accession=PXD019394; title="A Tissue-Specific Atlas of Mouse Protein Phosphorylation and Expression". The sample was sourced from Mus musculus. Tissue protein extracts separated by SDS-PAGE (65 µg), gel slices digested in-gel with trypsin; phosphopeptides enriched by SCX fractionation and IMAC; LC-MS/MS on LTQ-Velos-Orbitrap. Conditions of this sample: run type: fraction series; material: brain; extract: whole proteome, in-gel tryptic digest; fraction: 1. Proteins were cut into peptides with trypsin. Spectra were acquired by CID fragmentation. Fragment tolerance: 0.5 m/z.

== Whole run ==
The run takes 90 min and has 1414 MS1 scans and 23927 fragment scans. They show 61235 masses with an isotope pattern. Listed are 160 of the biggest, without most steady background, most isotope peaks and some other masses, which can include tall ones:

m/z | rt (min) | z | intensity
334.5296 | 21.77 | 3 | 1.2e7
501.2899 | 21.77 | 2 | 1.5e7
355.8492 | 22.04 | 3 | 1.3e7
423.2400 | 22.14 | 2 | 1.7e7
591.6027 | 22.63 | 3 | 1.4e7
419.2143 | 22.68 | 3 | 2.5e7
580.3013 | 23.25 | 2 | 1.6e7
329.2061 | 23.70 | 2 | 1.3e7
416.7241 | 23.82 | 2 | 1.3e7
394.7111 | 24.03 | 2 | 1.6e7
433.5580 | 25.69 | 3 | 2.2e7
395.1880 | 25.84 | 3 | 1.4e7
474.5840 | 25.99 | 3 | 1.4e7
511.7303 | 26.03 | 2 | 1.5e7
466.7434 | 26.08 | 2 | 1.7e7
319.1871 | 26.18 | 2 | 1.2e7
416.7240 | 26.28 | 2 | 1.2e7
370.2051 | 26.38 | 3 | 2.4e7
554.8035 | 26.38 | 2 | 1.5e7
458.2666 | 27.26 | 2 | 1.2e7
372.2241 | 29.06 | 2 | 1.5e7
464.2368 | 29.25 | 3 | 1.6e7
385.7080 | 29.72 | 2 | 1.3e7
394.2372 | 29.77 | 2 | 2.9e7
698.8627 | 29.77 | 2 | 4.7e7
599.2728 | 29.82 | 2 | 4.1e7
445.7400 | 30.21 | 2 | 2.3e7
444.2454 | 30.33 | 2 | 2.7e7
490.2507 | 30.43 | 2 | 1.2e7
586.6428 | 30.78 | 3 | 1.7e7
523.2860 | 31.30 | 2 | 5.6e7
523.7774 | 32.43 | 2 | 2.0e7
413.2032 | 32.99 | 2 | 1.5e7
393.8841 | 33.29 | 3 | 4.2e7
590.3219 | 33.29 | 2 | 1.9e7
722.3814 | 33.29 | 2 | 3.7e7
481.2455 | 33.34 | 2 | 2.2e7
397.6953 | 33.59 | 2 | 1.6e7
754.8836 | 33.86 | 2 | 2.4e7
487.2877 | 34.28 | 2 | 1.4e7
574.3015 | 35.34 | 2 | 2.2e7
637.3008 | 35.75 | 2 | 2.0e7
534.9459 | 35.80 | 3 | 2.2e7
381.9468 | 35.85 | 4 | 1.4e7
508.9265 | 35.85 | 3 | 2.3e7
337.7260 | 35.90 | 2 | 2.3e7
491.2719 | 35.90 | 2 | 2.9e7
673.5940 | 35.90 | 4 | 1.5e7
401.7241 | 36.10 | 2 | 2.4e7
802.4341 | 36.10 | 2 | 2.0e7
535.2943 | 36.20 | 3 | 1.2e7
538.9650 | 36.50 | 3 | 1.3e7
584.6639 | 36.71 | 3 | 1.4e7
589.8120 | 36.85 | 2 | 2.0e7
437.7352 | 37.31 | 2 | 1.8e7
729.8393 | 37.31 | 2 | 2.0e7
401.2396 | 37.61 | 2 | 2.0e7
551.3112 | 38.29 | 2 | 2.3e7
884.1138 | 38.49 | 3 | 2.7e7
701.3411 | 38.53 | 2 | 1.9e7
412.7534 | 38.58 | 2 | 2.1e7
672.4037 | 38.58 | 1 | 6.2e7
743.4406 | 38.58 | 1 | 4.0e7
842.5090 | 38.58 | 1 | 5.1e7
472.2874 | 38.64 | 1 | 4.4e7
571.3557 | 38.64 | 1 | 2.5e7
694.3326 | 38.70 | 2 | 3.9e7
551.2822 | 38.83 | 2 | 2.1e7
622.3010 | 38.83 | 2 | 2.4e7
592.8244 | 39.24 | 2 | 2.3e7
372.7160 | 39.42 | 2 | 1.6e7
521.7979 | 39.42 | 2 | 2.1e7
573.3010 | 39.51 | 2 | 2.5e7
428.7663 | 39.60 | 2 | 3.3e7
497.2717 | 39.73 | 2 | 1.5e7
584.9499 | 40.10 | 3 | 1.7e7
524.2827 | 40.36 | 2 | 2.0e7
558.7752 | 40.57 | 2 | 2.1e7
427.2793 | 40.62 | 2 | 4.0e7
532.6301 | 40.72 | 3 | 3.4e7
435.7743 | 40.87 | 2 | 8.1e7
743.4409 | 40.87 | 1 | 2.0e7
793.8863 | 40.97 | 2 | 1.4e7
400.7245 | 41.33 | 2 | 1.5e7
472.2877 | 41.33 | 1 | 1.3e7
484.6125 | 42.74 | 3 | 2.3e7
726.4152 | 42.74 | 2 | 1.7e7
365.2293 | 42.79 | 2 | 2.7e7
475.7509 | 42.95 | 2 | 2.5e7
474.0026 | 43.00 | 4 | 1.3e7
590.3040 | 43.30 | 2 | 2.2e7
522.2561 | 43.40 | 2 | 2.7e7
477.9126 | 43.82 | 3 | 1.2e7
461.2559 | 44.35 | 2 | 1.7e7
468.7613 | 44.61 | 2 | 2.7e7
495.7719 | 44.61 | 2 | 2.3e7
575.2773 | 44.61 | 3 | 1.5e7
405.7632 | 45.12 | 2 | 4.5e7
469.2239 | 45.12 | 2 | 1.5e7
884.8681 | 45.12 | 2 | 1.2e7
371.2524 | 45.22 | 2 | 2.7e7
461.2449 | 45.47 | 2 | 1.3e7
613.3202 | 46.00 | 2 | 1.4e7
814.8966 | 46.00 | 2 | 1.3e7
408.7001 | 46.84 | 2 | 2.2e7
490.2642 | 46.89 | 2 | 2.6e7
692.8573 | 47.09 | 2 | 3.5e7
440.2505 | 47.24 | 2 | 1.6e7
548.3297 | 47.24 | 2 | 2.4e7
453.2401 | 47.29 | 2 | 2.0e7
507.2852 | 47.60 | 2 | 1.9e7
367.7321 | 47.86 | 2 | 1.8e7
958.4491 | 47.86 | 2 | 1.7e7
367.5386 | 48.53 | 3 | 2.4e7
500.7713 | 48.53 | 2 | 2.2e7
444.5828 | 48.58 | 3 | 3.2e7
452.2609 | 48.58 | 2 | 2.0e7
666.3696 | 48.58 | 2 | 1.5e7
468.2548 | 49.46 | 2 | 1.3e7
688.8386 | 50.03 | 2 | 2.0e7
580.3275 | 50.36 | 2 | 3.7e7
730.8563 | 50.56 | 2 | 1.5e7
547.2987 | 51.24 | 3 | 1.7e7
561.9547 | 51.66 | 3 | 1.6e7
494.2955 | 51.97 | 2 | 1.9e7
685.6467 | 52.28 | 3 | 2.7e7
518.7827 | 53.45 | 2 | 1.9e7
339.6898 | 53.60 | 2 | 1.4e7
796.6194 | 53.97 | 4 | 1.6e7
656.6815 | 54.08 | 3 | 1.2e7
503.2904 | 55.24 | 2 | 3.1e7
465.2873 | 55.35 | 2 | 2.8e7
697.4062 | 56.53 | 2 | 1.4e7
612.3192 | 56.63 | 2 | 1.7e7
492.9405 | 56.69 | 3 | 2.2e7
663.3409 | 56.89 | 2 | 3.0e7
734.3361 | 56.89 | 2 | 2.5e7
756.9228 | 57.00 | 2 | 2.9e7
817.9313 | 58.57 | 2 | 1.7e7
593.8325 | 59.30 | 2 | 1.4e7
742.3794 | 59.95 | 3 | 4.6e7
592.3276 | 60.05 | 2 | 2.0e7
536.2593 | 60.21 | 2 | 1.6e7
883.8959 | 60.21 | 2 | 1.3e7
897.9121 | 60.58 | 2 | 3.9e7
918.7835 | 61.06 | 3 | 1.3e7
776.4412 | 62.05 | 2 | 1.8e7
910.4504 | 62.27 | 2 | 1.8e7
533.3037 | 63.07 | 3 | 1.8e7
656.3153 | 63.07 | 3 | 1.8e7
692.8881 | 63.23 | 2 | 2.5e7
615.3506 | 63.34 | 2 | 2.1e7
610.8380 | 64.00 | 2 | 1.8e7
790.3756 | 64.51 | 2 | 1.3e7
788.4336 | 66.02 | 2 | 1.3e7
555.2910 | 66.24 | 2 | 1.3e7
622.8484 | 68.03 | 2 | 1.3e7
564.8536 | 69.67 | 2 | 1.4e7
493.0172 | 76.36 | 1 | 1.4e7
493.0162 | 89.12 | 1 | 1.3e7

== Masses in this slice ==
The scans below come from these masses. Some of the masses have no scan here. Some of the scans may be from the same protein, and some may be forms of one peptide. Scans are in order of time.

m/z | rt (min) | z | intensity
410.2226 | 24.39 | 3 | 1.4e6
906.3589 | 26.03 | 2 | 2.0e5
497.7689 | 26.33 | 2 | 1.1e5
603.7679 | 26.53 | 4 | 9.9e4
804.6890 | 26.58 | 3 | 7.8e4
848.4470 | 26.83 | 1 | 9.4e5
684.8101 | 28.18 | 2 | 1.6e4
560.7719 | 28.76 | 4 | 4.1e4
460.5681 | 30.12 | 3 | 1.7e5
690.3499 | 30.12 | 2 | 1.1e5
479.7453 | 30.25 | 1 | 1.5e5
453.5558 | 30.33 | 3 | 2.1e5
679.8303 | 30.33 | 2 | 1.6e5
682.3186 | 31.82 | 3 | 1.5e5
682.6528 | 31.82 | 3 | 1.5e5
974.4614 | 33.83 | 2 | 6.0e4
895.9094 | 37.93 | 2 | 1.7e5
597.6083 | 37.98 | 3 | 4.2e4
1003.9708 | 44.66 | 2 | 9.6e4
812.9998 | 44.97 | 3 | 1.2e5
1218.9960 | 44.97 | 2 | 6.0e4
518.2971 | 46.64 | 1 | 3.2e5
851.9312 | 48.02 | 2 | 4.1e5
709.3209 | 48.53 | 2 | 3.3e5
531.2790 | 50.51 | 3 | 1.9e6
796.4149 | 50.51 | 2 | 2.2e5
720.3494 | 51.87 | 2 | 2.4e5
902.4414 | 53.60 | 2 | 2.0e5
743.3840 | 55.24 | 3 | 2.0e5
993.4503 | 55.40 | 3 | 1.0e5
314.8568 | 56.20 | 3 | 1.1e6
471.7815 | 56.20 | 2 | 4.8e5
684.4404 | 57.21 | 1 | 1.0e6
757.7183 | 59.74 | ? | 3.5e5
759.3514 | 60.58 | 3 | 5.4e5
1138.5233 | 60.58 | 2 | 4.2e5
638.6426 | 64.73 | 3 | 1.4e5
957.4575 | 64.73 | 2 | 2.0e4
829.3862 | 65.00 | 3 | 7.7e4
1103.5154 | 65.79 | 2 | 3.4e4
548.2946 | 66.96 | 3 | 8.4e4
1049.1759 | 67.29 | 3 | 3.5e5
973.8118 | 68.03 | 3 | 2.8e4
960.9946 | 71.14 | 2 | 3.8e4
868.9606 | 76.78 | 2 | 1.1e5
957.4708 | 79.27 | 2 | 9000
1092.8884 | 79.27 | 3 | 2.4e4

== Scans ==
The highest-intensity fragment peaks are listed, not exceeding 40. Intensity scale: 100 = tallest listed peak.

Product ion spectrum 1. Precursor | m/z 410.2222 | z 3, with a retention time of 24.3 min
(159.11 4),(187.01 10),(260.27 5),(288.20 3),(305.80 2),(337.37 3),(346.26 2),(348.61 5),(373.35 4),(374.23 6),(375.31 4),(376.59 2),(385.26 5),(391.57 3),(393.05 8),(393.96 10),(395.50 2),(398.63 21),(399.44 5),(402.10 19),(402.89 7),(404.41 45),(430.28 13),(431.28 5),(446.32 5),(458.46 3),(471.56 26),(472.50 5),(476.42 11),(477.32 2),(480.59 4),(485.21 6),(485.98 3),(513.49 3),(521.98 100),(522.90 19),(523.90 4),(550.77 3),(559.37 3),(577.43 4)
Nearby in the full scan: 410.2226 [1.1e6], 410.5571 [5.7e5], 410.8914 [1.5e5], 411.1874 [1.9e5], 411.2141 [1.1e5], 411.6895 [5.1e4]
Fragment assignments:
ion	m/z
y2 +IK	260.27
y5 +VEA	559.37
y8 2+ +AGD	402.10
y11 2+ +GPS	521.98
b11-H2O 2+	476.42
p-H2O 3+	404.41
Best candidate: KGGPSAGDVEAIK
Estimated confidence: 35%

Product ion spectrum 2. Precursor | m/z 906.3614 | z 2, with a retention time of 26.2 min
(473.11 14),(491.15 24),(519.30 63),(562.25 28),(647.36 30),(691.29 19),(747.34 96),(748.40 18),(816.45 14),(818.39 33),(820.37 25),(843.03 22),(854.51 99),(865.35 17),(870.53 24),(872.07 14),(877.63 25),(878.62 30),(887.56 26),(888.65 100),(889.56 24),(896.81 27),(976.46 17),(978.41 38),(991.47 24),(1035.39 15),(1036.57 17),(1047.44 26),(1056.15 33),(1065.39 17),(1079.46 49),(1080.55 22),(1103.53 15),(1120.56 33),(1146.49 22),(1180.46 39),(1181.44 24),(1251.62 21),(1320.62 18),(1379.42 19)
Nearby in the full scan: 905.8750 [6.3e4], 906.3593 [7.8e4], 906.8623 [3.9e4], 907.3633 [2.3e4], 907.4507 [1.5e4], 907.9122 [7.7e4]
Fragment assignments:
ion	m/z
y6	747.34
y7 +A	818.39
y8 +C[Carbamidomethyl]	978.41
y9 +T	1079.46
y10 +T	1180.46
y11 +A	1251.62
b11	1065.39
y12-H2O	1320.62
b9-H2O	816.45
b10-H2O	976.46
b11-H2O	1047.44
y6 isotope	748.40
y9 isotope	1080.55
y10 isotope	1181.44
Best candidate: SEADASATTC[Carbamidomethyl]APEDC[Carbamidomethyl]AR
Estimated confidence: 90%

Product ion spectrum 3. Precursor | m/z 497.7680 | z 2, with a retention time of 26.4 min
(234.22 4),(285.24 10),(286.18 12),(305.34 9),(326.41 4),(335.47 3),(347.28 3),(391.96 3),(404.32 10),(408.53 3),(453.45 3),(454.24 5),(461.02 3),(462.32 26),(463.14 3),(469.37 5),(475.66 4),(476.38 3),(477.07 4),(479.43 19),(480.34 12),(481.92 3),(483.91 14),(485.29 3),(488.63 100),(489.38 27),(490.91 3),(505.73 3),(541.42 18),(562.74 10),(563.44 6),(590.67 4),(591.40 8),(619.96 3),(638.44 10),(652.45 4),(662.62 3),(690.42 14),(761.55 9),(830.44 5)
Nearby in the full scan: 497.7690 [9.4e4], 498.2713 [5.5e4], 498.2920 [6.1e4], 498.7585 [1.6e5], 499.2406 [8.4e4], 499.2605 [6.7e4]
Fragment assignments:
ion	m/z
y2 +SK	234.22
y3 +A	305.34
y4 +V	404.32
y5 +H	541.42
y6 2+ +Q	335.47
y7 2+ +L	391.96
b4	454.24
b5 +H	591.40
b6 +V	690.42
b7 +A	761.55
y6-NH3	652.45
b8-H2O	830.44
a5	563.44
p-H2O 2+	488.63
Best candidate: [Gln->pyro-Glu]-QTLQHVASK
Estimated confidence: 98%

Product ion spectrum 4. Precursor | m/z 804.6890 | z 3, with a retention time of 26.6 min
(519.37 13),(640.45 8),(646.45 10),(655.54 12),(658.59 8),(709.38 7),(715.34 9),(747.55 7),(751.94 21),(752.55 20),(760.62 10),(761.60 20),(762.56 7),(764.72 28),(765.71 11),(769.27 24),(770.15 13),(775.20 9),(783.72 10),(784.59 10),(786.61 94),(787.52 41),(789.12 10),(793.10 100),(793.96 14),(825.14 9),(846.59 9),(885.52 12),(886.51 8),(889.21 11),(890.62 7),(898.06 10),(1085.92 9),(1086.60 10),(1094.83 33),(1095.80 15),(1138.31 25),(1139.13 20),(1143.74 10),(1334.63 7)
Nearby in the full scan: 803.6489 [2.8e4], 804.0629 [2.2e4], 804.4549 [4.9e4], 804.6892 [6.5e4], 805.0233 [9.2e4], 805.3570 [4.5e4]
Fragment assignments:
ion	m/z
y6	747.55
y7 +V	846.59
y13 2+	764.72
y19 2+	1094.83
y20 2+ +S	1138.31
b8	885.52
b12 2+	655.54
b14 2+ +QE	783.72
b16 2+ +VE	898.06
y9-NH3	1086.60
y11-H2O 2+	658.59
b12-H2O 2+	646.45
b8 isotope	886.51
Best candidate: HSSTQTQDGHDDQEVEEQTLK
Estimated confidence: 90%

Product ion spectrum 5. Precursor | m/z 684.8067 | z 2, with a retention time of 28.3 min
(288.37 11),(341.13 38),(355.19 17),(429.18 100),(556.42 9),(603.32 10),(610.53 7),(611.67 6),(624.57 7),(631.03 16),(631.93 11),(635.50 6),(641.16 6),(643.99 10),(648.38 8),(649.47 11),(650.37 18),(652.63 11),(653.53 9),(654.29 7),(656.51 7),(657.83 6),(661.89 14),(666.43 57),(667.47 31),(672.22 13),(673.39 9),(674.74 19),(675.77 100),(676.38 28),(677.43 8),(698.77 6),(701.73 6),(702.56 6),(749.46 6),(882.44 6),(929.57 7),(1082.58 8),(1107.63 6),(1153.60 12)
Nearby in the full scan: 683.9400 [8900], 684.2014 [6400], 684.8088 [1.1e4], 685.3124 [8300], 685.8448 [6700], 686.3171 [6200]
Fragment assignments:
ion	m/z
y5	650.37
y6 +V	749.46
y9 2+ +TNM[Oxidation]	556.42
b3-H2O	341.13
b5-NH3	603.32
b8-NH3	929.57
p-H2O 2+	675.77
Best candidate: QETNM[Oxidation]VNLM[Oxidation]EK
Estimated confidence: 90%

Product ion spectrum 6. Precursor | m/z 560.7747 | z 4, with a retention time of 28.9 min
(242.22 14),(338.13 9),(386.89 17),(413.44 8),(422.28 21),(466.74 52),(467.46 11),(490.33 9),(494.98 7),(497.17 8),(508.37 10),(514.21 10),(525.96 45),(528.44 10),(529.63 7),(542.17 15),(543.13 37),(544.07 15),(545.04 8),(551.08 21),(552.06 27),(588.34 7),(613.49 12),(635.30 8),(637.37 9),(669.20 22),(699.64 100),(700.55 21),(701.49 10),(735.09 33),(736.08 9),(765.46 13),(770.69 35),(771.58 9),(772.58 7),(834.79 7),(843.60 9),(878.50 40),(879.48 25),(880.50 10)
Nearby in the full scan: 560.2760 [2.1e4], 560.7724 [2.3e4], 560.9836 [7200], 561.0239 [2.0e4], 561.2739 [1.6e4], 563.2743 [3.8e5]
Fragment assignments:
ion	m/z
y12 2+	699.64
y12 3+	466.74
y13 2+ +A	735.09
y13 3+	490.33
y14 2+ +A	770.69
y14 3+	514.21
b5	588.34
b7 2+ +IA	386.89
y3-H2O or b8 2+	422.28
b16 2+ or b8	843.60
Best candidate: RQSESIAAPPVASEDM[Oxidation]DKHR
Estimated confidence: 35%

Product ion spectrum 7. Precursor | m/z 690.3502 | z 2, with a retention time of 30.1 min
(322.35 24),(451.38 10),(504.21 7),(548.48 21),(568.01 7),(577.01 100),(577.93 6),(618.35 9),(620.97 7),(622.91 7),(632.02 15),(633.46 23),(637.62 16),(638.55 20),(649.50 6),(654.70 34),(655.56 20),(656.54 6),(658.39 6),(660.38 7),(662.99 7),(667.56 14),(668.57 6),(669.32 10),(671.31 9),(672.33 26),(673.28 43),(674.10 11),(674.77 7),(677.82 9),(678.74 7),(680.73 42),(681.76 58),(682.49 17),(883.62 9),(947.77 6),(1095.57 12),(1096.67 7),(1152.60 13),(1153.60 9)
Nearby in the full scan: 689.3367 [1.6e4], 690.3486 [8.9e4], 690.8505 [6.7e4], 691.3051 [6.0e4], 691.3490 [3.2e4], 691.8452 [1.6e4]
Fragment assignments:
ion	m/z
y6	667.56
y8 +TD	883.62
y10 +PD	1095.57
y10 2+	548.48
y11 +G	1152.60
y11 2+	577.01
y12 2+ +L	633.46
y6-H2O	649.50
y11-H2O 2+	568.01
p-H2O 2+	681.76
y6 isotope	668.57
y10 isotope	1096.67
y11 isotope	1153.60
Best candidate: NLGPDTDHAALQK
Estimated confidence: 90%

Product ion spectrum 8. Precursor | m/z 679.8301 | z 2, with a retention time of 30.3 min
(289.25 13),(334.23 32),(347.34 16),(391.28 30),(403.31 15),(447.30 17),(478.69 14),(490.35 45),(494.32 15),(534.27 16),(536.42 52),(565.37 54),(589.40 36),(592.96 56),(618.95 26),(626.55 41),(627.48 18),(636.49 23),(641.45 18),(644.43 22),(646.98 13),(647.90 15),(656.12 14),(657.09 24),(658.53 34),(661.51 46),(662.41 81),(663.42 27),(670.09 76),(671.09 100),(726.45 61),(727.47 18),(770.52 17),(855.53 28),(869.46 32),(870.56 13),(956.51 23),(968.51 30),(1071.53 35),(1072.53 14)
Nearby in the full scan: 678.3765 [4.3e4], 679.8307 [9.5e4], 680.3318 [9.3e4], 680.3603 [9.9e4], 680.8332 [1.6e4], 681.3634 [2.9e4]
Fragment assignments:
ion	m/z
y3 +SER	391.28
y4 +V	490.35
y5 +V	589.40
y6 +H	726.45
y7 +E	855.53
y8 +T	956.51
y9 +D	1071.53
y9 2+	536.42
y11 2+ +SI	636.49
b4	403.31
b7 +TEH	770.52
b8 +V	869.46
b9 +V	968.51
y10 2+ or b11 2+	592.96
p-H2O 2+	671.09
y6 isotope	727.47
b8 isotope	870.56
y9 isotope	1072.53
Best candidate: SSIDTEHVVSER
Estimated confidence: 99%

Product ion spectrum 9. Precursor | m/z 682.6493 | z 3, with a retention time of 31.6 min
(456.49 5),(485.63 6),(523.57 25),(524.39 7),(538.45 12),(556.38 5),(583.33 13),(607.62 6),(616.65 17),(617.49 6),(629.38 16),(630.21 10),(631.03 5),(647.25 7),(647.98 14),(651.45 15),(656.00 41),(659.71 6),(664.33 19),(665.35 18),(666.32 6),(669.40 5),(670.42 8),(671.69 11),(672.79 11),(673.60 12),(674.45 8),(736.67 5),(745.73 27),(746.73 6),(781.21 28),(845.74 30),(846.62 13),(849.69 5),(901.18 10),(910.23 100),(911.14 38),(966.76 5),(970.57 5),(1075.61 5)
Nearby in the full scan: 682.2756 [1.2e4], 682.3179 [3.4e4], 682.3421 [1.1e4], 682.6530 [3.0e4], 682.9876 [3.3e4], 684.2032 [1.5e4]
Fragment assignments:
ion	m/z
y6	664.33
y11 2+	616.65
y13 2+ +EE	745.73
y14 2+ +A	781.21
y15 2+ +E	845.74
y16 2+ +E	910.23
b5	556.38
b8 +EER	970.57
b15 2+	849.69
y6-NH3	647.25
Best candidate: LLEEAEERPEEGGEQ[Deamidated]SSR
Estimated confidence: 95%

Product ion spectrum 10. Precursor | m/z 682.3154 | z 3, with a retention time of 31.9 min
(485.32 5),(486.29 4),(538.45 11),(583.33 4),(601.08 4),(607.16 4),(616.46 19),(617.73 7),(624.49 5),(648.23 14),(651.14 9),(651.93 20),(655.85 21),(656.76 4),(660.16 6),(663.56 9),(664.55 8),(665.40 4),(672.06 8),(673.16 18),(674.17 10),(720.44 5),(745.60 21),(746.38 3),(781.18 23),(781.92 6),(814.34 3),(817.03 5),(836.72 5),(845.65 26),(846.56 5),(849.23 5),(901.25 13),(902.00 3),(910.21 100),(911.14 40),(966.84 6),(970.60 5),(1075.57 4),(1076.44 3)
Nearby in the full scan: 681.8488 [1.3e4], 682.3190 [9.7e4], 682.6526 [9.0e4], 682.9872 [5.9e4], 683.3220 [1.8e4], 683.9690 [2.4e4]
Compared with scan 9, the neutral mass is about 1.00 Da lighter. Shared peaks include that scan's b8, y11 2+, y13 2+, y14 2+, y15 2+ and y16 2+.
Fragment assignments:
ion	m/z
y10	1075.57
y11 2+ +R	616.46
y13 2+ +EE	745.60
y14 2+ +A	781.18
y15 2+ +E	845.65
y16 2+ +E	910.21
b4	485.32
b7 +AEE	814.34
b8 +R	970.60
y16-H2O 2+	901.25
y10 2+ or b5-H2O	538.45
b11 2+ or y6	663.56
y10 isotope	1076.44
Best candidate: LLEEAEERPEEGGEQSSR
Estimated confidence: 99%

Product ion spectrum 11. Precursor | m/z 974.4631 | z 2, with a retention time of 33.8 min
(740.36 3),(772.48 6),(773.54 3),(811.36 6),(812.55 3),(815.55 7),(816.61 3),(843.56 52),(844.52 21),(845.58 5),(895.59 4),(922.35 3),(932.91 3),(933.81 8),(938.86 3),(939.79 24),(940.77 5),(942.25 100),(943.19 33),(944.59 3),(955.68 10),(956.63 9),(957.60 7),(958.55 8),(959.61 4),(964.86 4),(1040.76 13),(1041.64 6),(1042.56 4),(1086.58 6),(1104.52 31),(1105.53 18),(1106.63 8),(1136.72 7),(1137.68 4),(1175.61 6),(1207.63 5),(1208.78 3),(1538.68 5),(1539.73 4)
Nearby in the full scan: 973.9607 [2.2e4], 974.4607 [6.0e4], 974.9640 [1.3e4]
Fragment assignments:
ion	m/z
y6	740.36
y7 +A	811.36
y10 +PPV	1104.52
y11 +A	1175.61
b7	772.48
b8 +A	843.56
b11 +PPV	1136.72
b12 +A	1207.63
b15 +SED	1538.68
y10-H2O	1086.58
a8	815.55
b7 isotope	773.54
y7 isotope	812.55
b8 isotope	844.52
y10 isotope	1105.53
b11 isotope	1137.68
b12 isotope	1208.78
b15 isotope	1539.73
Best candidate: RQSESIAAPPVASEDM[Oxidation]DK selected as M+1
Estimated confidence: 90%

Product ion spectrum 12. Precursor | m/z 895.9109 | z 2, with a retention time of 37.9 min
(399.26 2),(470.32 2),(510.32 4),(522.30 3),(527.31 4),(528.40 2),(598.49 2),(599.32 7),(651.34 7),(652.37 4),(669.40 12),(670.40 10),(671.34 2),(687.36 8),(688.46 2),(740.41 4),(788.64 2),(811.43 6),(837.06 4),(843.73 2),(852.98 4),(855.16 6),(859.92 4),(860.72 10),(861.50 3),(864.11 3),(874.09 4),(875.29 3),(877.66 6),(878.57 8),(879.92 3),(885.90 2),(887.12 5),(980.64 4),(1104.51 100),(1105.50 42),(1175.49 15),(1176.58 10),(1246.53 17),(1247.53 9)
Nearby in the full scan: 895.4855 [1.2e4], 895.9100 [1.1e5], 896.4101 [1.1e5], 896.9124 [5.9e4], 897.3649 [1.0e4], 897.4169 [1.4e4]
Fragment assignments:
ion	m/z
y6	740.41
y7 +A	811.43
y10 +PPV	1104.51
y11 +A	1175.49
y12 +A	1246.53
b7	687.36
b10 +PPV	980.64
b5-H2O	527.31
b6-H2O	598.49
b6-NH3	599.32
b7-H2O	669.40
p-H2O 2+	887.12
b7 isotope	688.46
y10 isotope	1105.50
y11 isotope	1176.58
y12 isotope	1247.53
Best candidate: QSESIAAPPVASEDM[Oxidation]DK
Estimated confidence: 90%

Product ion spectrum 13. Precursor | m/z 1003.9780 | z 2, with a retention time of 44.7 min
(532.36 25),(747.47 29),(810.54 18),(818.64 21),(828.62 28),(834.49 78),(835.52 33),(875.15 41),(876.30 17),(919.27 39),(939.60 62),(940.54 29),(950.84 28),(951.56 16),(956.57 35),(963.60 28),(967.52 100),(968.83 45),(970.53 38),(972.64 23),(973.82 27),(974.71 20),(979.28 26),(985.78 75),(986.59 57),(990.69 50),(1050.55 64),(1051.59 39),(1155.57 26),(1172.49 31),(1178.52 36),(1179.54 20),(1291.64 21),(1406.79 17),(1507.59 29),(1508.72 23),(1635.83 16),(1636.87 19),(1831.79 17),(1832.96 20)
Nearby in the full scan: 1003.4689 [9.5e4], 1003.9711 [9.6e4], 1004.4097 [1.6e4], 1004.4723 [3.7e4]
Fragment assignments:
ion	m/z
y4	532.36
y6 +SQ	747.47
y7 +S	834.49
y8 +E	963.60
y9 +S	1050.55
y10 +Q	1178.52
y11 +L	1291.64
y12 +D	1406.79
y13 +T	1507.59
y14 +Q	1635.83
y14 2+	818.64
y15 2+ +I	875.15
b8	828.62
b9 +Q	956.57
b11 +SE	1172.49
b17	1831.79
b8-H2O	810.54
b11-NH3	1155.57
y7 isotope	835.52
y9 isotope	1051.59
y10 isotope	1179.54
y13 isotope	1508.72
y14 isotope	1636.87
b17 isotope	1832.96
Best candidate: DAAIQTDLQSESSQEEVR selected as M+1
Estimated confidence: 90%

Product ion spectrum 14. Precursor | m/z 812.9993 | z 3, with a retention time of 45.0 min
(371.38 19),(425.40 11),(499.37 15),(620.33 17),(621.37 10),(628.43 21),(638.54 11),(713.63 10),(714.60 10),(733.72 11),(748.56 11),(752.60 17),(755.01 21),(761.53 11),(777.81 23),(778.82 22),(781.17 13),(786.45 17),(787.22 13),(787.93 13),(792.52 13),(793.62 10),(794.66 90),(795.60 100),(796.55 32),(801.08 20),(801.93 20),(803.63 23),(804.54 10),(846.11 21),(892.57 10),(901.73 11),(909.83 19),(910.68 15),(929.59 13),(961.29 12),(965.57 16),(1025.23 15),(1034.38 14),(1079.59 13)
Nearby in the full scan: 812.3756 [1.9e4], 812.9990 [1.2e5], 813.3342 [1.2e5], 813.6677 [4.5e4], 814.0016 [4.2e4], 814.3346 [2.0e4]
Fragment assignments:
ion	m/z
y3 +PVR	371.38
y4 +Q	499.37
y5 +E	628.43
y7 +DW	929.59
y13 2+	794.66
b6	620.33
b10	1079.59
b14 2+	755.01
Best candidate: SADC[Carbamidomethyl]SVQTDDEDNADWEQPVR
Estimated confidence: 90%

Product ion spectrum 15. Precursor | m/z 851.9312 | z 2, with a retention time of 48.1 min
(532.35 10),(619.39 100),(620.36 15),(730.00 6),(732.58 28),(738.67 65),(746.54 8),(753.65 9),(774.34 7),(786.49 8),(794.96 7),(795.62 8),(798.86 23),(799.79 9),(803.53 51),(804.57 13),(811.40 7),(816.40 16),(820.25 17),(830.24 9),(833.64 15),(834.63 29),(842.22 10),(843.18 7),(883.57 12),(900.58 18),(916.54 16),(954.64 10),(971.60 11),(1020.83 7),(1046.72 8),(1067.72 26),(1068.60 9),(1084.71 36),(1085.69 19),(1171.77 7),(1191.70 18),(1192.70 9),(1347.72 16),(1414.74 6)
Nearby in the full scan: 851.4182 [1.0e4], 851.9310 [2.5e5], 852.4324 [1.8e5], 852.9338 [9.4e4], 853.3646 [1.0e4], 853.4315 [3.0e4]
Fragment assignments:
ion	m/z
y4	532.35
y5 +S	619.39
y6 +I	732.58
y7 +A	803.53
y8 +I	916.54
y10 +M[Oxidation]Q	1191.70
y12 +GV	1347.72
y14 2+ +GA	738.67
y15 2+ +I	794.96
b9	900.58
b10 +A	971.60
b11 +I	1084.71
b12 +S	1171.77
b14 +QD	1414.74
y7-NH3	786.49
b9-NH3	883.57
b10-NH3	954.64
b11-NH3	1067.72
y5 isotope	620.36
y7 isotope	804.57
b11-NH3 isotope	1068.60
b11 isotope	1085.69
y10 isotope	1192.70
Best candidate: NIGAGVM[Oxidation]QIAISQDNR
Estimated confidence: 99%

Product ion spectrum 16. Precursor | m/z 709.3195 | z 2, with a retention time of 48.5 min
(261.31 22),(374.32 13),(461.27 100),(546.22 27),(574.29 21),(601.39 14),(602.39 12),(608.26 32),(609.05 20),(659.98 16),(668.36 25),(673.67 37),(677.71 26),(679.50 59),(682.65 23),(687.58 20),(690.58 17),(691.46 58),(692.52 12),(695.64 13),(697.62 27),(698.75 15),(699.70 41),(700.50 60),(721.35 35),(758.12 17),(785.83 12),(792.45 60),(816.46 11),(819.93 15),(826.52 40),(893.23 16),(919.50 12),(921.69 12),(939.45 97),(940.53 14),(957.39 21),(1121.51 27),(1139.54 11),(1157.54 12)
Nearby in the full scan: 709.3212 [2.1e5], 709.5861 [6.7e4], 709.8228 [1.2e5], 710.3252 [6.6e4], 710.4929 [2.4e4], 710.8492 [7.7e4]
Fragment assignments:
ion	m/z
y2 +NK	261.31
y3 +I	374.32
y4 +S	461.27
y5 +F	608.26
y6 +A	679.50
y7 +M[Oxidation]	826.52
y8 +I	939.45
y10 2+ +DM[Oxidation]	601.39
b8	957.39
b10 +SI	1157.54
b5-H2O	574.29
b6-H2O	721.35
b7-H2O	792.45
b10-H2O	1139.54
p-H2O 2+	700.50
y8 isotope	940.53
Best candidate: ESDM[Oxidation]IM[Oxidation]AFSINK
Estimated confidence: 99%

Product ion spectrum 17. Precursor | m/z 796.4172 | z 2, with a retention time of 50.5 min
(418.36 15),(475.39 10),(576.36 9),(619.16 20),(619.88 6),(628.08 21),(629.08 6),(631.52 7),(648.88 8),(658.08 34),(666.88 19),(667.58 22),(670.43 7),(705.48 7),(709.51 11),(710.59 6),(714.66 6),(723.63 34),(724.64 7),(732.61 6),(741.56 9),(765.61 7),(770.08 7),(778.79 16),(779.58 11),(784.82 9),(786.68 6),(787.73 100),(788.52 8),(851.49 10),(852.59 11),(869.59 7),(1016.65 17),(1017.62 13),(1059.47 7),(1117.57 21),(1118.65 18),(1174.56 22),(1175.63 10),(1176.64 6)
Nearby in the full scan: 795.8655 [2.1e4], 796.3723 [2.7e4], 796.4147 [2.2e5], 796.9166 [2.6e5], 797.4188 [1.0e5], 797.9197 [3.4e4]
Fragment assignments:
ion	m/z
y4	418.36
y6 +HD	670.43
y7 +A	741.56
y8 +Q	869.59
y9 +F	1016.65
y10 +T	1117.57
y11 2+ +H	628.08
b4	475.39
b5 +T	576.36
b7 +FQ	851.49
b10 +AHD	1174.56
b11 2+ +S	631.52
b12 2+ +A	666.88
y8-NH3	852.59
b6-H2O	705.48
b12-H2O 2+	658.08
b13 2+ or b6	723.63
p-H2O 2+	787.73
y9 isotope	1017.62
y10 isotope	1118.65
b10 isotope	1175.63
Best candidate: [Gln->pyro-Glu]-QLIHTFQAHDSAIK
Estimated confidence: 99%

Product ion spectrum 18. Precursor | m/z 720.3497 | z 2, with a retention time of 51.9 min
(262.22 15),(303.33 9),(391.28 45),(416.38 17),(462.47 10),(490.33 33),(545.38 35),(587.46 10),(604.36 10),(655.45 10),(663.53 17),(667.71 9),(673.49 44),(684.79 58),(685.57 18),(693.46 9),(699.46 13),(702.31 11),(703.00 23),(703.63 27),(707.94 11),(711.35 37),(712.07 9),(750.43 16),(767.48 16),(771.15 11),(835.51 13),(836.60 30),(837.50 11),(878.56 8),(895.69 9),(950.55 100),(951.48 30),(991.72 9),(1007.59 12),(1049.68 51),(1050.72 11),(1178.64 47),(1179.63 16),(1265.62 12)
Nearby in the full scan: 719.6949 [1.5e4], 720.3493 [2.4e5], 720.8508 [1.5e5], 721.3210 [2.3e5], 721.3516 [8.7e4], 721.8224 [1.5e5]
Fragment assignments:
ion	m/z
y2 +QR	303.33
y3 +L	416.38
y4 +E	545.38
y5 +Q	673.49
y6 +Y	836.60
y7 +N	950.55
y8 +V	1049.68
y9 +E	1178.64
y10 2+ +F	663.53
b2 +NF	262.22
b3 +E	391.28
b4 +V	490.33
b5 +N	604.36
b6 +Y	767.48
b10	1265.62
y5-H2O	655.45
b6-NH3	750.43
b7-NH3	878.56
b8-NH3	1007.59
p-H2O 2+	711.35
y6 isotope	837.50
y7 isotope	951.48
y8 isotope	1050.72
y9 isotope	1179.63
Best candidate: NFEVNYQELQR
Estimated confidence: 99%

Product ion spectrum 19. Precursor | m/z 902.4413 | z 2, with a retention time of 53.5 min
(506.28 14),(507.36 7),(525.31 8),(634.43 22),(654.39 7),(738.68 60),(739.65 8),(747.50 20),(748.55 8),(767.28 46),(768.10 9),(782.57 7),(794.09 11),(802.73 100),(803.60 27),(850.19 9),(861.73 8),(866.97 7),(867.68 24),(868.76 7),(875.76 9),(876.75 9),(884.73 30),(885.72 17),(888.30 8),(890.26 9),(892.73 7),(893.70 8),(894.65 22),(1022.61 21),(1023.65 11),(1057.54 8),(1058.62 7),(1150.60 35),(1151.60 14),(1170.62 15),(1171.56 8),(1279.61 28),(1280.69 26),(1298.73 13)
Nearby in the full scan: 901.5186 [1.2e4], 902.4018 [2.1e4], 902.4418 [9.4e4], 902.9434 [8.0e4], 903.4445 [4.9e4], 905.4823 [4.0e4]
Fragment assignments:
ion	m/z
y4	506.28
y5 +Q	634.43
y6 +L	747.50
y7 +F	894.65
y8 +Q	1022.61
y9 +Q	1150.60
y10 +E	1279.61
y12 2+ +PV	738.68
y13 2+ +G	767.28
y14 2+ +A	802.73
y15 2+ +E	866.97
b6	525.31
b7 +E	654.39
b8 +Q	782.57
b10 +QF	1057.54
b11 +L	1170.62
b12 +Q	1298.73
p-H2O 2+	893.70
y6 isotope	748.55
y8 isotope	1023.65
y9 isotope	1151.60
b11 isotope	1171.56
Best candidate: AEAGPVEQQFLQETEK
Estimated confidence: 99%

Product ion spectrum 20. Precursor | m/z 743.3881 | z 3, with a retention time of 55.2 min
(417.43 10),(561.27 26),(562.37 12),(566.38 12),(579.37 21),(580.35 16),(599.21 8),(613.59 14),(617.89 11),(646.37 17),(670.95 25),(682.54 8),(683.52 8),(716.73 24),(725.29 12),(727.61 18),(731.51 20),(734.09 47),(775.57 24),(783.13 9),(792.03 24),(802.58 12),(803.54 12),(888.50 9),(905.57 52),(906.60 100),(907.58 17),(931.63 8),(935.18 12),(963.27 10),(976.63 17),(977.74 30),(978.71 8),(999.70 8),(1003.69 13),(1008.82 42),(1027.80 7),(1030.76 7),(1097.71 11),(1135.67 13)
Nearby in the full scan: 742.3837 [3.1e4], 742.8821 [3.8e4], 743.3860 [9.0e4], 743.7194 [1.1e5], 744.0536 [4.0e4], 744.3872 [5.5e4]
Fragment assignments:
ion	m/z
y3 +IER	417.43
y5 +TQ	646.37
y6 +E	775.57
y7 +L	888.50
y8 +D	1003.69
y9 2+ +Q	566.38
y16 2+	1008.82
b5	599.21
b9	1097.71
b10 2+ +Q	613.59
b11 2+ +D	670.95
b13 2+ +LE	792.03
b15 2+ +TQ	906.60
b16 2+ +I	963.27
b17 2+ +E	1027.80
y16-H2O 2+	999.70
b13-H2O 2+	783.13
b6 or b12 2+	727.61
Best candidate: VIEEQKEQIQDLETQIER
Estimated confidence: 99%

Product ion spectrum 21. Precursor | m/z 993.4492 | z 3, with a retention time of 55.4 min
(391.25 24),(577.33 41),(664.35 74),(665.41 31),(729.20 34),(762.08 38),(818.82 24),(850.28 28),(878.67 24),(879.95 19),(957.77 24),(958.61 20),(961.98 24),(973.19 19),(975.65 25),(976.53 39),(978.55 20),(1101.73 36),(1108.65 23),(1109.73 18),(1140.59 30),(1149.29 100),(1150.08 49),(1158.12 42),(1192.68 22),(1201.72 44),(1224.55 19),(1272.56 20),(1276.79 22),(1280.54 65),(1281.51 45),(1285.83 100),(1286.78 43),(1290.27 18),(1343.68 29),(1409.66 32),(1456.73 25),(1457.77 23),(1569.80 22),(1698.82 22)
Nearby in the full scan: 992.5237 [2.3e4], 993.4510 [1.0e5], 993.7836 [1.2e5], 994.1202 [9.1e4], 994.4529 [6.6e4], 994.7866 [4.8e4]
Fragment assignments:
ion	m/z
y3 +DEK	391.25
y5 +SV	577.33
y6 +S	664.35
y10	1108.65
y12 +GD	1280.54
y13 +E	1409.66
y14 2+ +L	762.08
y15 2+ +L	818.82
y18 2+ +NEA	975.65
y21 2+ +NSE	1140.59
y24 2+ +GNQ	1290.27
b12	1272.56
b13 +A	1343.68
b14 +L	1456.73
b14 2+	729.20
b15 +L	1569.80
b16 +E	1698.82
b16 2+	850.28
b17 2+ +G	878.67
b21 2+	1101.73
b22 2+ +L	1158.12
b23 2+ +S	1201.72
y9-NH3	976.53
b22-H2O 2+	1149.29
b23-H2O 2+	1192.68
b25-H2O 2+	1285.83
y6 isotope	665.41
y10 isotope	1109.73
y12 isotope	1281.51
b14 isotope	1457.77
Best candidate: SQALGNQNSENEALLEGDDDTLSSVDEK
Estimated confidence: 90%

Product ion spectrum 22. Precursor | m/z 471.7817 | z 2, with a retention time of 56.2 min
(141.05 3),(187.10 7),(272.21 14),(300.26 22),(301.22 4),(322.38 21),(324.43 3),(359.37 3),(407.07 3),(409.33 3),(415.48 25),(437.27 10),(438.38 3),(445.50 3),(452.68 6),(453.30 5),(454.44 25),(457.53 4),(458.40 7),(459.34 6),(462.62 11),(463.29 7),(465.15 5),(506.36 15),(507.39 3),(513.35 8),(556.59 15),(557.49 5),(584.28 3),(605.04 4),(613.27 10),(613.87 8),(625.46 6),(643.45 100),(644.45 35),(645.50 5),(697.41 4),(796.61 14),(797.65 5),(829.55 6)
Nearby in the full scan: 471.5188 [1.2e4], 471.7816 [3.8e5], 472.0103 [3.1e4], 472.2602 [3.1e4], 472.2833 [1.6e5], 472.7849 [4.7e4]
Fragment assignments:
ion	m/z
y3 +LVK	359.37
y4 +F	506.36
y5 +H	643.45
y5 2+	322.38
y6 +W	829.55
y6 2+	415.48
b2 +LW	300.26
b3 +H	437.27
b4 +F	584.28
b5 +L	697.41
b6 +V	796.61
y5-H2O	625.46
a2	272.21
a3	409.33
p-H2O 2+	462.62
b3 isotope	438.38
y4 isotope	507.39
y5 isotope	644.45
b6 isotope	797.65
Best candidate: LWHFLVK
Estimated confidence: 99%

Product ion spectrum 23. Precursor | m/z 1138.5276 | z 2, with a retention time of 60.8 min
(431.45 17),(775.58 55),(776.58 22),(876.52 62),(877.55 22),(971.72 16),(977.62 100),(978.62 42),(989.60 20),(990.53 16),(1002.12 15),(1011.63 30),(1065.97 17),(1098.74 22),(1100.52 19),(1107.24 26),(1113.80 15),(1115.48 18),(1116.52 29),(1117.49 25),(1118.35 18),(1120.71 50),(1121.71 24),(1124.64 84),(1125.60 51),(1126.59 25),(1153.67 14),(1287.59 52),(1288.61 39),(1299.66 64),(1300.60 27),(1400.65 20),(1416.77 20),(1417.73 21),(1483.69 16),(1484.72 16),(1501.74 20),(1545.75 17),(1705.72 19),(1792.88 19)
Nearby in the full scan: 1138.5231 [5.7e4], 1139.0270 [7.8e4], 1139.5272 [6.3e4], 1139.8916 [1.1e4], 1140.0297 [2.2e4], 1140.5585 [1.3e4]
Fragment assignments:
ion	m/z
y4	431.45
y8	775.58
y9 +T	876.52
y10 +T	977.62
y11 +F	1124.64
y12 +Y	1287.59
y13 +E	1416.77
y14 +E	1545.75
y15 +C[Carbamidomethyl]	1705.72
y16 +S	1792.88
b9	989.60
b11 +YF	1299.66
b12 +T	1400.65
b13 +T	1501.74
y18-H2O 2+	1002.12
b13-H2O	1483.69
y8 isotope	776.58
y9 isotope	877.55
y10 isotope	978.62
b9 isotope	990.53
y11 isotope	1125.60
y12 isotope	1288.61
b11 isotope	1300.60
y13 isotope	1417.73
b13-H2O isotope	1484.72
Best candidate: ALALDSC[Carbamidomethyl]EEYFTTGSAEGNIK
Estimated confidence: 99%

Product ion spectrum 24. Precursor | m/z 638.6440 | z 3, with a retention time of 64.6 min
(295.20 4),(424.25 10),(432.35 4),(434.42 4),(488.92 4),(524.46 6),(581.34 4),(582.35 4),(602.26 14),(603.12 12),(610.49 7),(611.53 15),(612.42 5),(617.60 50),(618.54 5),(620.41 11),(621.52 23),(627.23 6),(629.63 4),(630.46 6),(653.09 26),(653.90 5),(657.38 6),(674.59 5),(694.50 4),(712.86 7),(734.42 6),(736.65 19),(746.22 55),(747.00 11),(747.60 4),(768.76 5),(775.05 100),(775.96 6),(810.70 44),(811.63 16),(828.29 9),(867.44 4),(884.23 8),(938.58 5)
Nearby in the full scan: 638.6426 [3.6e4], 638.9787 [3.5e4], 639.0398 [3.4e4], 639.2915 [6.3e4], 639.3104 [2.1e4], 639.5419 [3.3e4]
Fragment assignments:
ion	m/z
y4	581.34
y5 +L	694.50
y8 2+ +PQQ	524.46
y10 2+ +TR	653.09
y11 2+ +W	746.22
y12 2+ +E	810.70
y13 2+ +F	884.23
b2 +M[Oxidation]F	295.20
b3 +E	424.25
b6 +WTR	867.44
b6 2+	434.42
Best candidate: M[Oxidation]FEWTRPQQLVC[Carbamidomethyl]FR
Estimated confidence: 99%

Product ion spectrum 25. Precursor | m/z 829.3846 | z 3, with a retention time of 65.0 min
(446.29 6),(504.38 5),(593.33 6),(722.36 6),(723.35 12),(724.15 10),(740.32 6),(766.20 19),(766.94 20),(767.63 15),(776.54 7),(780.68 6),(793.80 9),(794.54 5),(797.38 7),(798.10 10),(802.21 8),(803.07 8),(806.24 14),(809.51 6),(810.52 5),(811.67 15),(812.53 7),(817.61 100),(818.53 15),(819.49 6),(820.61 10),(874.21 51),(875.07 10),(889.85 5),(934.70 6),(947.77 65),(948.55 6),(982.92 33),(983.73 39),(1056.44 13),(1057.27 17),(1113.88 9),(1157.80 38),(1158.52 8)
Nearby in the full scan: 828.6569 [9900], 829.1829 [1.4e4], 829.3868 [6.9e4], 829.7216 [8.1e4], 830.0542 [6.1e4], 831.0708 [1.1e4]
Fragment assignments:
ion	m/z
y11	1158.52
y14 2+ +SSL	723.35
y15 2+ +S	766.94
y16 2+ +T	817.61
y17 2+ +I	874.21
y18 2+ +F	947.77
y19 2+ +A	982.92
y20 2+ +F	1056.44
y21 2+ +D	1113.88
y22 2+ +S	1157.80
b6	593.33
b7 +F	740.32
b7-H2O	722.36
Best candidate: ATSDFAFITSSSLVATSGHSN[Deamidated]DNR
Estimated confidence: 40%
Also possible: ATSDFAFITSSSLVATSGHSNDN[Deamidated]R (40%)
Positional isomers that this scan does not fully resolve.

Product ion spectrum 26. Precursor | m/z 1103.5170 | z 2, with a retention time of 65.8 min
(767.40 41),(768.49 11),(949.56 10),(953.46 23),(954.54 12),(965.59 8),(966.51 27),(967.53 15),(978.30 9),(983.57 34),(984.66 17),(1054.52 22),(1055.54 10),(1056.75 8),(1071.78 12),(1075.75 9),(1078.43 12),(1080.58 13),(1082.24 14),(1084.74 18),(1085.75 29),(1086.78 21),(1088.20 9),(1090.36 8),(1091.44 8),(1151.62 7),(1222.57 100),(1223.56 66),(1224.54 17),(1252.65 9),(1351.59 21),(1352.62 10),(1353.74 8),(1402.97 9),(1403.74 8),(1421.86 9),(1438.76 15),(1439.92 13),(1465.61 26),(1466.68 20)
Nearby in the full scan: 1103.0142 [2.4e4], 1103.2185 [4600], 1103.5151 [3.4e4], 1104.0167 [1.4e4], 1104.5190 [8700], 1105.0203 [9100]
Fragment assignments:
ion	m/z
y6	767.40
y7 +W	953.46
y8 +T	1054.52
y10 +PA	1222.57
y11 +E	1351.59
y12 +N	1465.61
b9	983.57
b10 +P	1080.58
b11 +A	1151.62
b12 +T	1252.65
b13 +W	1438.76
b9-H2O	965.59
b9-NH3	966.51
y6 isotope	768.49
y7 isotope	954.54
b9-NH3 isotope	967.53
b9 isotope	984.66
y8 isotope	1055.54
y10 isotope	1223.56
y11 isotope	1352.62
b13 isotope	1439.92
y12 isotope	1466.68
Best candidate: GLVDQNLNEPATWNFTDDR selected as M+1
Estimated confidence: 90%

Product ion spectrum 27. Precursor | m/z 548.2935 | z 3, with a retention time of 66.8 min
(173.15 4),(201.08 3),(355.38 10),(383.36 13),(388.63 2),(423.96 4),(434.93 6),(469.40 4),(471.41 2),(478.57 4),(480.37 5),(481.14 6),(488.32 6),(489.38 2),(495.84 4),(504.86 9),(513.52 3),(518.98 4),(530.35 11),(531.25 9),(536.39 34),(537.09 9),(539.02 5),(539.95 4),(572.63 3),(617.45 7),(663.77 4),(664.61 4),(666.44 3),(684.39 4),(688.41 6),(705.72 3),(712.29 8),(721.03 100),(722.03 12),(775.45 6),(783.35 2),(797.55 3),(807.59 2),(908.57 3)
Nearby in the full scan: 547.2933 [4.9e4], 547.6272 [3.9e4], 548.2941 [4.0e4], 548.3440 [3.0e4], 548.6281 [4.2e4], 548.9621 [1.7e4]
Fragment assignments:
ion	m/z
y4	488.32
y5 +E	617.45
y6 +A	688.41
y7 +S	775.45
y8 2+ +A	423.96
y9 2+ +L	480.37
y10 2+ +L	536.39
b6	684.39
b7 +L	797.55
b8 2+ +A	434.93
b6-H2O	666.44
b10-H2O 2+	504.86
y4 isotope	489.38
Best candidate: ELEQALLASAEPFPK
Estimated confidence: 90%

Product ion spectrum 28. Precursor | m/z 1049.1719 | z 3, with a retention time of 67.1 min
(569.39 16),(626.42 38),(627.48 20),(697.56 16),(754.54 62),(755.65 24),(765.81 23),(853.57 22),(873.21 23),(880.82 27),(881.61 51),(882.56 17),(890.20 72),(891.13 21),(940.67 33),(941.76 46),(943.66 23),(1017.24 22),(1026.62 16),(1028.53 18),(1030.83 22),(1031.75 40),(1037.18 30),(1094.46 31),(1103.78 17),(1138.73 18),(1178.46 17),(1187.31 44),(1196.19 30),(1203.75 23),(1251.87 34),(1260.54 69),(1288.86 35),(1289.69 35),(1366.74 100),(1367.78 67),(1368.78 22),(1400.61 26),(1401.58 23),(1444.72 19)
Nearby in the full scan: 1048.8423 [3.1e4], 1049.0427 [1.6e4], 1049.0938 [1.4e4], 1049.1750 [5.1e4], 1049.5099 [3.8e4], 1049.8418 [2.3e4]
Fragment assignments:
ion	m/z
y5	569.39
y6 +G	626.42
y7 +A	697.56
y8 +G	754.54
y9 +V	853.57
y10 +S	940.67
y14	1366.74
y15 2+ +Y	765.81
b12	1400.61
b15 2+ +N[Deamidated]TY	890.20
b19 2+	1103.78
b23 2+	1260.54
b24 2+ +G	1288.86
b15-H2O 2+	881.61
b19-H2O 2+	1094.46
y6 isotope	627.48
y8 isotope	755.65
y14 isotope	1367.78
b12 isotope	1401.58
Best candidate: M[Oxidation]DHFEGPPPNYVN[Deamidated]TYPTDLSVGAGPAILR
Estimated confidence: 40%
Also possible: M[Oxidation]DHFEGPPPN[Deamidated]YVNTYPTDLSVGAGPAILR (30%); M[Oxidation]DHFEGPPPNYVNTYPTDLSVGAGPAILR selected as M+1 (5%)

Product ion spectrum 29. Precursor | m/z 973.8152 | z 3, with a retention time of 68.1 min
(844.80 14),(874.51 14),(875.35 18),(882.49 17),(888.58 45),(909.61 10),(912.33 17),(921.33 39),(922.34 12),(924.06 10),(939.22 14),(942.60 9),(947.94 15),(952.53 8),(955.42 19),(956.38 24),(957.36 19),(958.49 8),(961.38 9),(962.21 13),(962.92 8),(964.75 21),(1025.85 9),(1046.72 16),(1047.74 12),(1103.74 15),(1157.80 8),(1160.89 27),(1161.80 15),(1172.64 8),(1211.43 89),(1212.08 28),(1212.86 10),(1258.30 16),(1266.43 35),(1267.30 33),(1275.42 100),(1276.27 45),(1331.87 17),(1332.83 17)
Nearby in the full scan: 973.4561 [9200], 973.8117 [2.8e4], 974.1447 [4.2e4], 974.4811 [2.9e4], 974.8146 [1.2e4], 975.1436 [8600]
Fragment assignments:
ion	m/z
y15 2+	874.51
y16 2+ +E	939.22
y18 2+ +QS	1046.72
y20 2+ +DL	1160.89
y21 2+ +T	1211.43
y22 2+ +Q	1275.42
y23 2+ +I	1331.87
y23 3+	888.58
b9	956.38
b11 +SE	1172.64
b9 isotope	957.36
Best candidate: DAAIQTDLQSESSQEEVRDTINQLTK
Estimated confidence: 90%

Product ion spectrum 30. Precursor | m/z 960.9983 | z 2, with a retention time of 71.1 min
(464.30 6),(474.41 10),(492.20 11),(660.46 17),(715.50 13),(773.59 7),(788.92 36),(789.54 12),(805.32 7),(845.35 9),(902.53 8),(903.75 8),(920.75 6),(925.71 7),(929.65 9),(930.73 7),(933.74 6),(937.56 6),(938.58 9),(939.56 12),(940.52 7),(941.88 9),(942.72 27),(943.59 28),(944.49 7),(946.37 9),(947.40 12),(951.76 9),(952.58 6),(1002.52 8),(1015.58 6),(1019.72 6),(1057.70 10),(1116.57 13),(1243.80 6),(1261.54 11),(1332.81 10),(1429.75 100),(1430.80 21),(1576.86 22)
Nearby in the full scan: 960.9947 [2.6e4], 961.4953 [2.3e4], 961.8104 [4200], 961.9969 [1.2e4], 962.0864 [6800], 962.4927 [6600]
Fragment assignments:
ion	m/z
y4	474.41
y6 +GE	660.46
y7 +I	773.59
y8 +E	902.53
y9 +L	1015.58
y10 +T	1116.57
y12 +SE	1332.81
y13 +P	1429.75
y13 2+	715.50
y14 +F	1576.86
y14 2+	788.92
y15 2+ +I	845.35
b5	492.20
b8 +PSE	805.32
b10 +TL	1019.72
b12 +EI	1261.54
b10-NH3	1002.52
b12-H2O	1243.80
a5	464.30
y13 isotope	1430.80
Best candidate: SSGIFPSETLEIGEVVEK
Estimated confidence: 90%

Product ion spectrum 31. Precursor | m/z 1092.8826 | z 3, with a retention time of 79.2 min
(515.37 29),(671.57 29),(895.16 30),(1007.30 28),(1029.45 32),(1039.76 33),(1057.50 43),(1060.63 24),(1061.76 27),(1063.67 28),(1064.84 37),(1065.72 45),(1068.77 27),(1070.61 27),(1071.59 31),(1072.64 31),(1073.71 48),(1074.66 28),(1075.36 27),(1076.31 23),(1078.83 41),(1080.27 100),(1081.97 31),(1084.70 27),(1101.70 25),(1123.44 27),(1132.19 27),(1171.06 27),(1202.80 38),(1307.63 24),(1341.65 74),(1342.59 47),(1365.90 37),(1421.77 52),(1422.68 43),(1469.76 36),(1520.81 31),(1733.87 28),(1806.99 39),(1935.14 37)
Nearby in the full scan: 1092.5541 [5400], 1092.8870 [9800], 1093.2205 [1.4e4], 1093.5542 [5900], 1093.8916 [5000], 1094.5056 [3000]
Fragment assignments:
ion	m/z
y5	515.37
y13	1341.65
y13 2+	671.57
y14 +Q	1469.76
y23 2+	1202.80
b11	1101.70
b18	1806.99
b19 +Q	1935.14
b11-NH3	1084.70
b18-H2O 2+	895.16
a11	1073.71
y13 isotope	1342.59
Best candidate: LFGLGASLLTQASTLM[Oxidation]SVQPEADTQGQPSPSK selected as M+1
Estimated confidence: 55%

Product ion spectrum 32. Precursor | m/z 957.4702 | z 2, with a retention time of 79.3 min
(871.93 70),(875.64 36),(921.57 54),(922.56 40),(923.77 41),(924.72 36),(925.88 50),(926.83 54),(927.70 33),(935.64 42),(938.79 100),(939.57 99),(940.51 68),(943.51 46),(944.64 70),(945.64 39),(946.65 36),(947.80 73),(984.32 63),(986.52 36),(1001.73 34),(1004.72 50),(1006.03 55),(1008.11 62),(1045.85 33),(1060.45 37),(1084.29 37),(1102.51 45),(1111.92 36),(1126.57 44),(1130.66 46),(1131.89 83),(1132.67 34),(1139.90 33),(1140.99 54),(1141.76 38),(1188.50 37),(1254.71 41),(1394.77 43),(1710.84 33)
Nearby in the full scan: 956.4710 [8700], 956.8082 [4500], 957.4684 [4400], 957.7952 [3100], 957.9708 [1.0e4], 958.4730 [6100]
Fragment assignments:
ion	m/z
y8	875.64
y9 +E	1004.72
y10 +Q	1132.67
y12 +DF	1394.77
b9	1126.57
b14	1710.84
Best candidate: YEVQDFQESMQVLLGK
Estimated confidence: 90%

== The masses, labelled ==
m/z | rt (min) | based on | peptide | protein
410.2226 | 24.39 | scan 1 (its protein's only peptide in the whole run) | KGGPSAGDVEAIK (only a guess) | Snrpa1, if the peptide is right (rests on one peptide)
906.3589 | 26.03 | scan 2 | SEADASATTC[Carbamidomethyl]APEDC[Carbamidomethyl]AR | Akap9
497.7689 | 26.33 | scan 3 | [Gln->pyro-Glu]-QTLQHVASK | Akap9
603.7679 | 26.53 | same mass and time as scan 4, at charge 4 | HSSTQTQDGHDDQEVEEQTLK | Akap9
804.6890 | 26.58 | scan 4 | HSSTQTQDGHDDQEVEEQTLK | Akap9
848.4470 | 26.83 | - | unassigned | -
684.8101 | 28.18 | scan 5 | QETNM[Oxidation]VNLM[Oxidation]EK | Akap9
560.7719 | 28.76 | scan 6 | RQSESIAAPPVASEDM[Oxidation]DKHR (only a guess) | Dmxl2, if the peptide is right
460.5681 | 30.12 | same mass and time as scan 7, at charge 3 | NLGPDTDHAALQK | Akap9
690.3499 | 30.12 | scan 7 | NLGPDTDHAALQK | Akap9
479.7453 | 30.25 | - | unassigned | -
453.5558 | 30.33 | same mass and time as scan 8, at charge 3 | SSIDTEHVVSER | Akap9
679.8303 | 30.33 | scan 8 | SSIDTEHVVSER | Akap9
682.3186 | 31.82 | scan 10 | LLEEAEERPEEGGEQSSR | Akap9
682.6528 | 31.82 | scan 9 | LLEEAEERPEEGGEQ[Deamidated]SSR | Akap9
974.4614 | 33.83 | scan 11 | RQSESIAAPPVASEDM[Oxidation]DK selected as M+1 | Dmxl2
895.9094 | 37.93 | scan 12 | QSESIAAPPVASEDM[Oxidation]DK | Dmxl2
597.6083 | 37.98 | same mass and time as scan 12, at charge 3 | QSESIAAPPVASEDM[Oxidation]DK | Dmxl2
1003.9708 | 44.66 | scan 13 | DAAIQTDLQSESSQEEVR selected as M+1 | Akap9
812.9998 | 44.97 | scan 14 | SADC[Carbamidomethyl]SVQTDDEDNADWEQPVR | Bsn
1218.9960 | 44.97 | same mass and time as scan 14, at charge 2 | SADC[Carbamidomethyl]SVQTDDEDNADWEQPVR | Bsn
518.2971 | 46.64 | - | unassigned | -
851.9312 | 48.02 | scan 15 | NIGAGVM[Oxidation]QIAISQDNR | Dmxl2
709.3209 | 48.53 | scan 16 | ESDM[Oxidation]IM[Oxidation]AFSINK | Dmxl2
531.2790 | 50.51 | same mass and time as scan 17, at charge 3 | [Gln->pyro-Glu]-QLIHTFQAHDSAIK | Dmxl2
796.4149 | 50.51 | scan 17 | [Gln->pyro-Glu]-QLIHTFQAHDSAIK | Dmxl2
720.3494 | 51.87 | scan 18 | NFEVNYQELQR | Akap9
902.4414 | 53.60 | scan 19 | AEAGPVEQQFLQETEK | Akap9
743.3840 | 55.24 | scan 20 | VIEEQKEQIQDLETQIER | Akap9
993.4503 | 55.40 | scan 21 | SQALGNQNSENEALLEGDDDTLSSVDEK | Lrba
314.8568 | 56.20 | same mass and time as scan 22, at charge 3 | LWHFLVK | Dmxl2
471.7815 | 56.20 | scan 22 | LWHFLVK | Dmxl2
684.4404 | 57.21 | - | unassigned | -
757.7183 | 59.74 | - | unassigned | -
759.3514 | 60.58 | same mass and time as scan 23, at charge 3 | ALALDSC[Carbamidomethyl]EEYFTTGSAEGNIK | Dmxl2
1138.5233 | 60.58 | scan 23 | ALALDSC[Carbamidomethyl]EEYFTTGSAEGNIK | Dmxl2
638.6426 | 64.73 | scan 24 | M[Oxidation]FEWTRPQQLVC[Carbamidomethyl]FR | Dmxl2
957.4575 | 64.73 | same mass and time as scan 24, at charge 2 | M[Oxidation]FEWTRPQQLVC[Carbamidomethyl]FR | Dmxl2
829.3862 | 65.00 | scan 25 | ATSDFAFITSSSLVATSGHSN[Deamidated]DNR (only a guess) | Dmxl2, if the peptide is right
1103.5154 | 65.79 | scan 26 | GLVDQNLNEPATWNFTDDR selected as M+1 | Akap9
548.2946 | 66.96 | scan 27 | ELEQALLASAEPFPK | Akap9
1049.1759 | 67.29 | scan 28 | M[Oxidation]DHFEGPPPNYVN[Deamidated]TYPTDLSVGAGPAILR (only a guess) | Dmxl2, if the peptide is right
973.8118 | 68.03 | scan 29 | DAAIQTDLQSESSQEEVRDTINQLTK | Akap9
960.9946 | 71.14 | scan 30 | SSGIFPSETLEIGEVVEK | Akap9
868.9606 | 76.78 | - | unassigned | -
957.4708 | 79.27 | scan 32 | YEVQDFQESMQVLLGK | Akap9
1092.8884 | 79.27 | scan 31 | LFGLGASLLTQASTLM[Oxidation]SVQPEADTQGQPSPSK selected as M+1 (uncertain) | Bsn, if the peptide is right

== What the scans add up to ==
- Scans 2, 3, 4, 5, 7, 8, 9, 10, 13, 18, 19, 20, 26, 27, 29, 30 and 32: 16 peptides of A-kinase anchor protein 9 (Akap9, Q70FJ1). These scans cover residues 835-845, 893-910, 1209-1224, 1386-1396, 1602-1613, 1641-1661, 1734-1750, 1945-1960, 2115-2129, 2276-2293, 2603-2620, 2705-2730, 3349-3367, 3407-3415 and 3578-3590 of its 3797 residues.
- Scans 11, 12, 15, 16, 17, 22, 23 and 24: 8 peptides of DmX-like protein 2 (Dmxl2, Q8BPN8). These scans cover residues 2392-2409, 2610-2616, 2655-2666, 2785-2798, 2929-2963 and 2988-3003 of its 3032 residues. Scans 6, 25 and 28 may belong here too.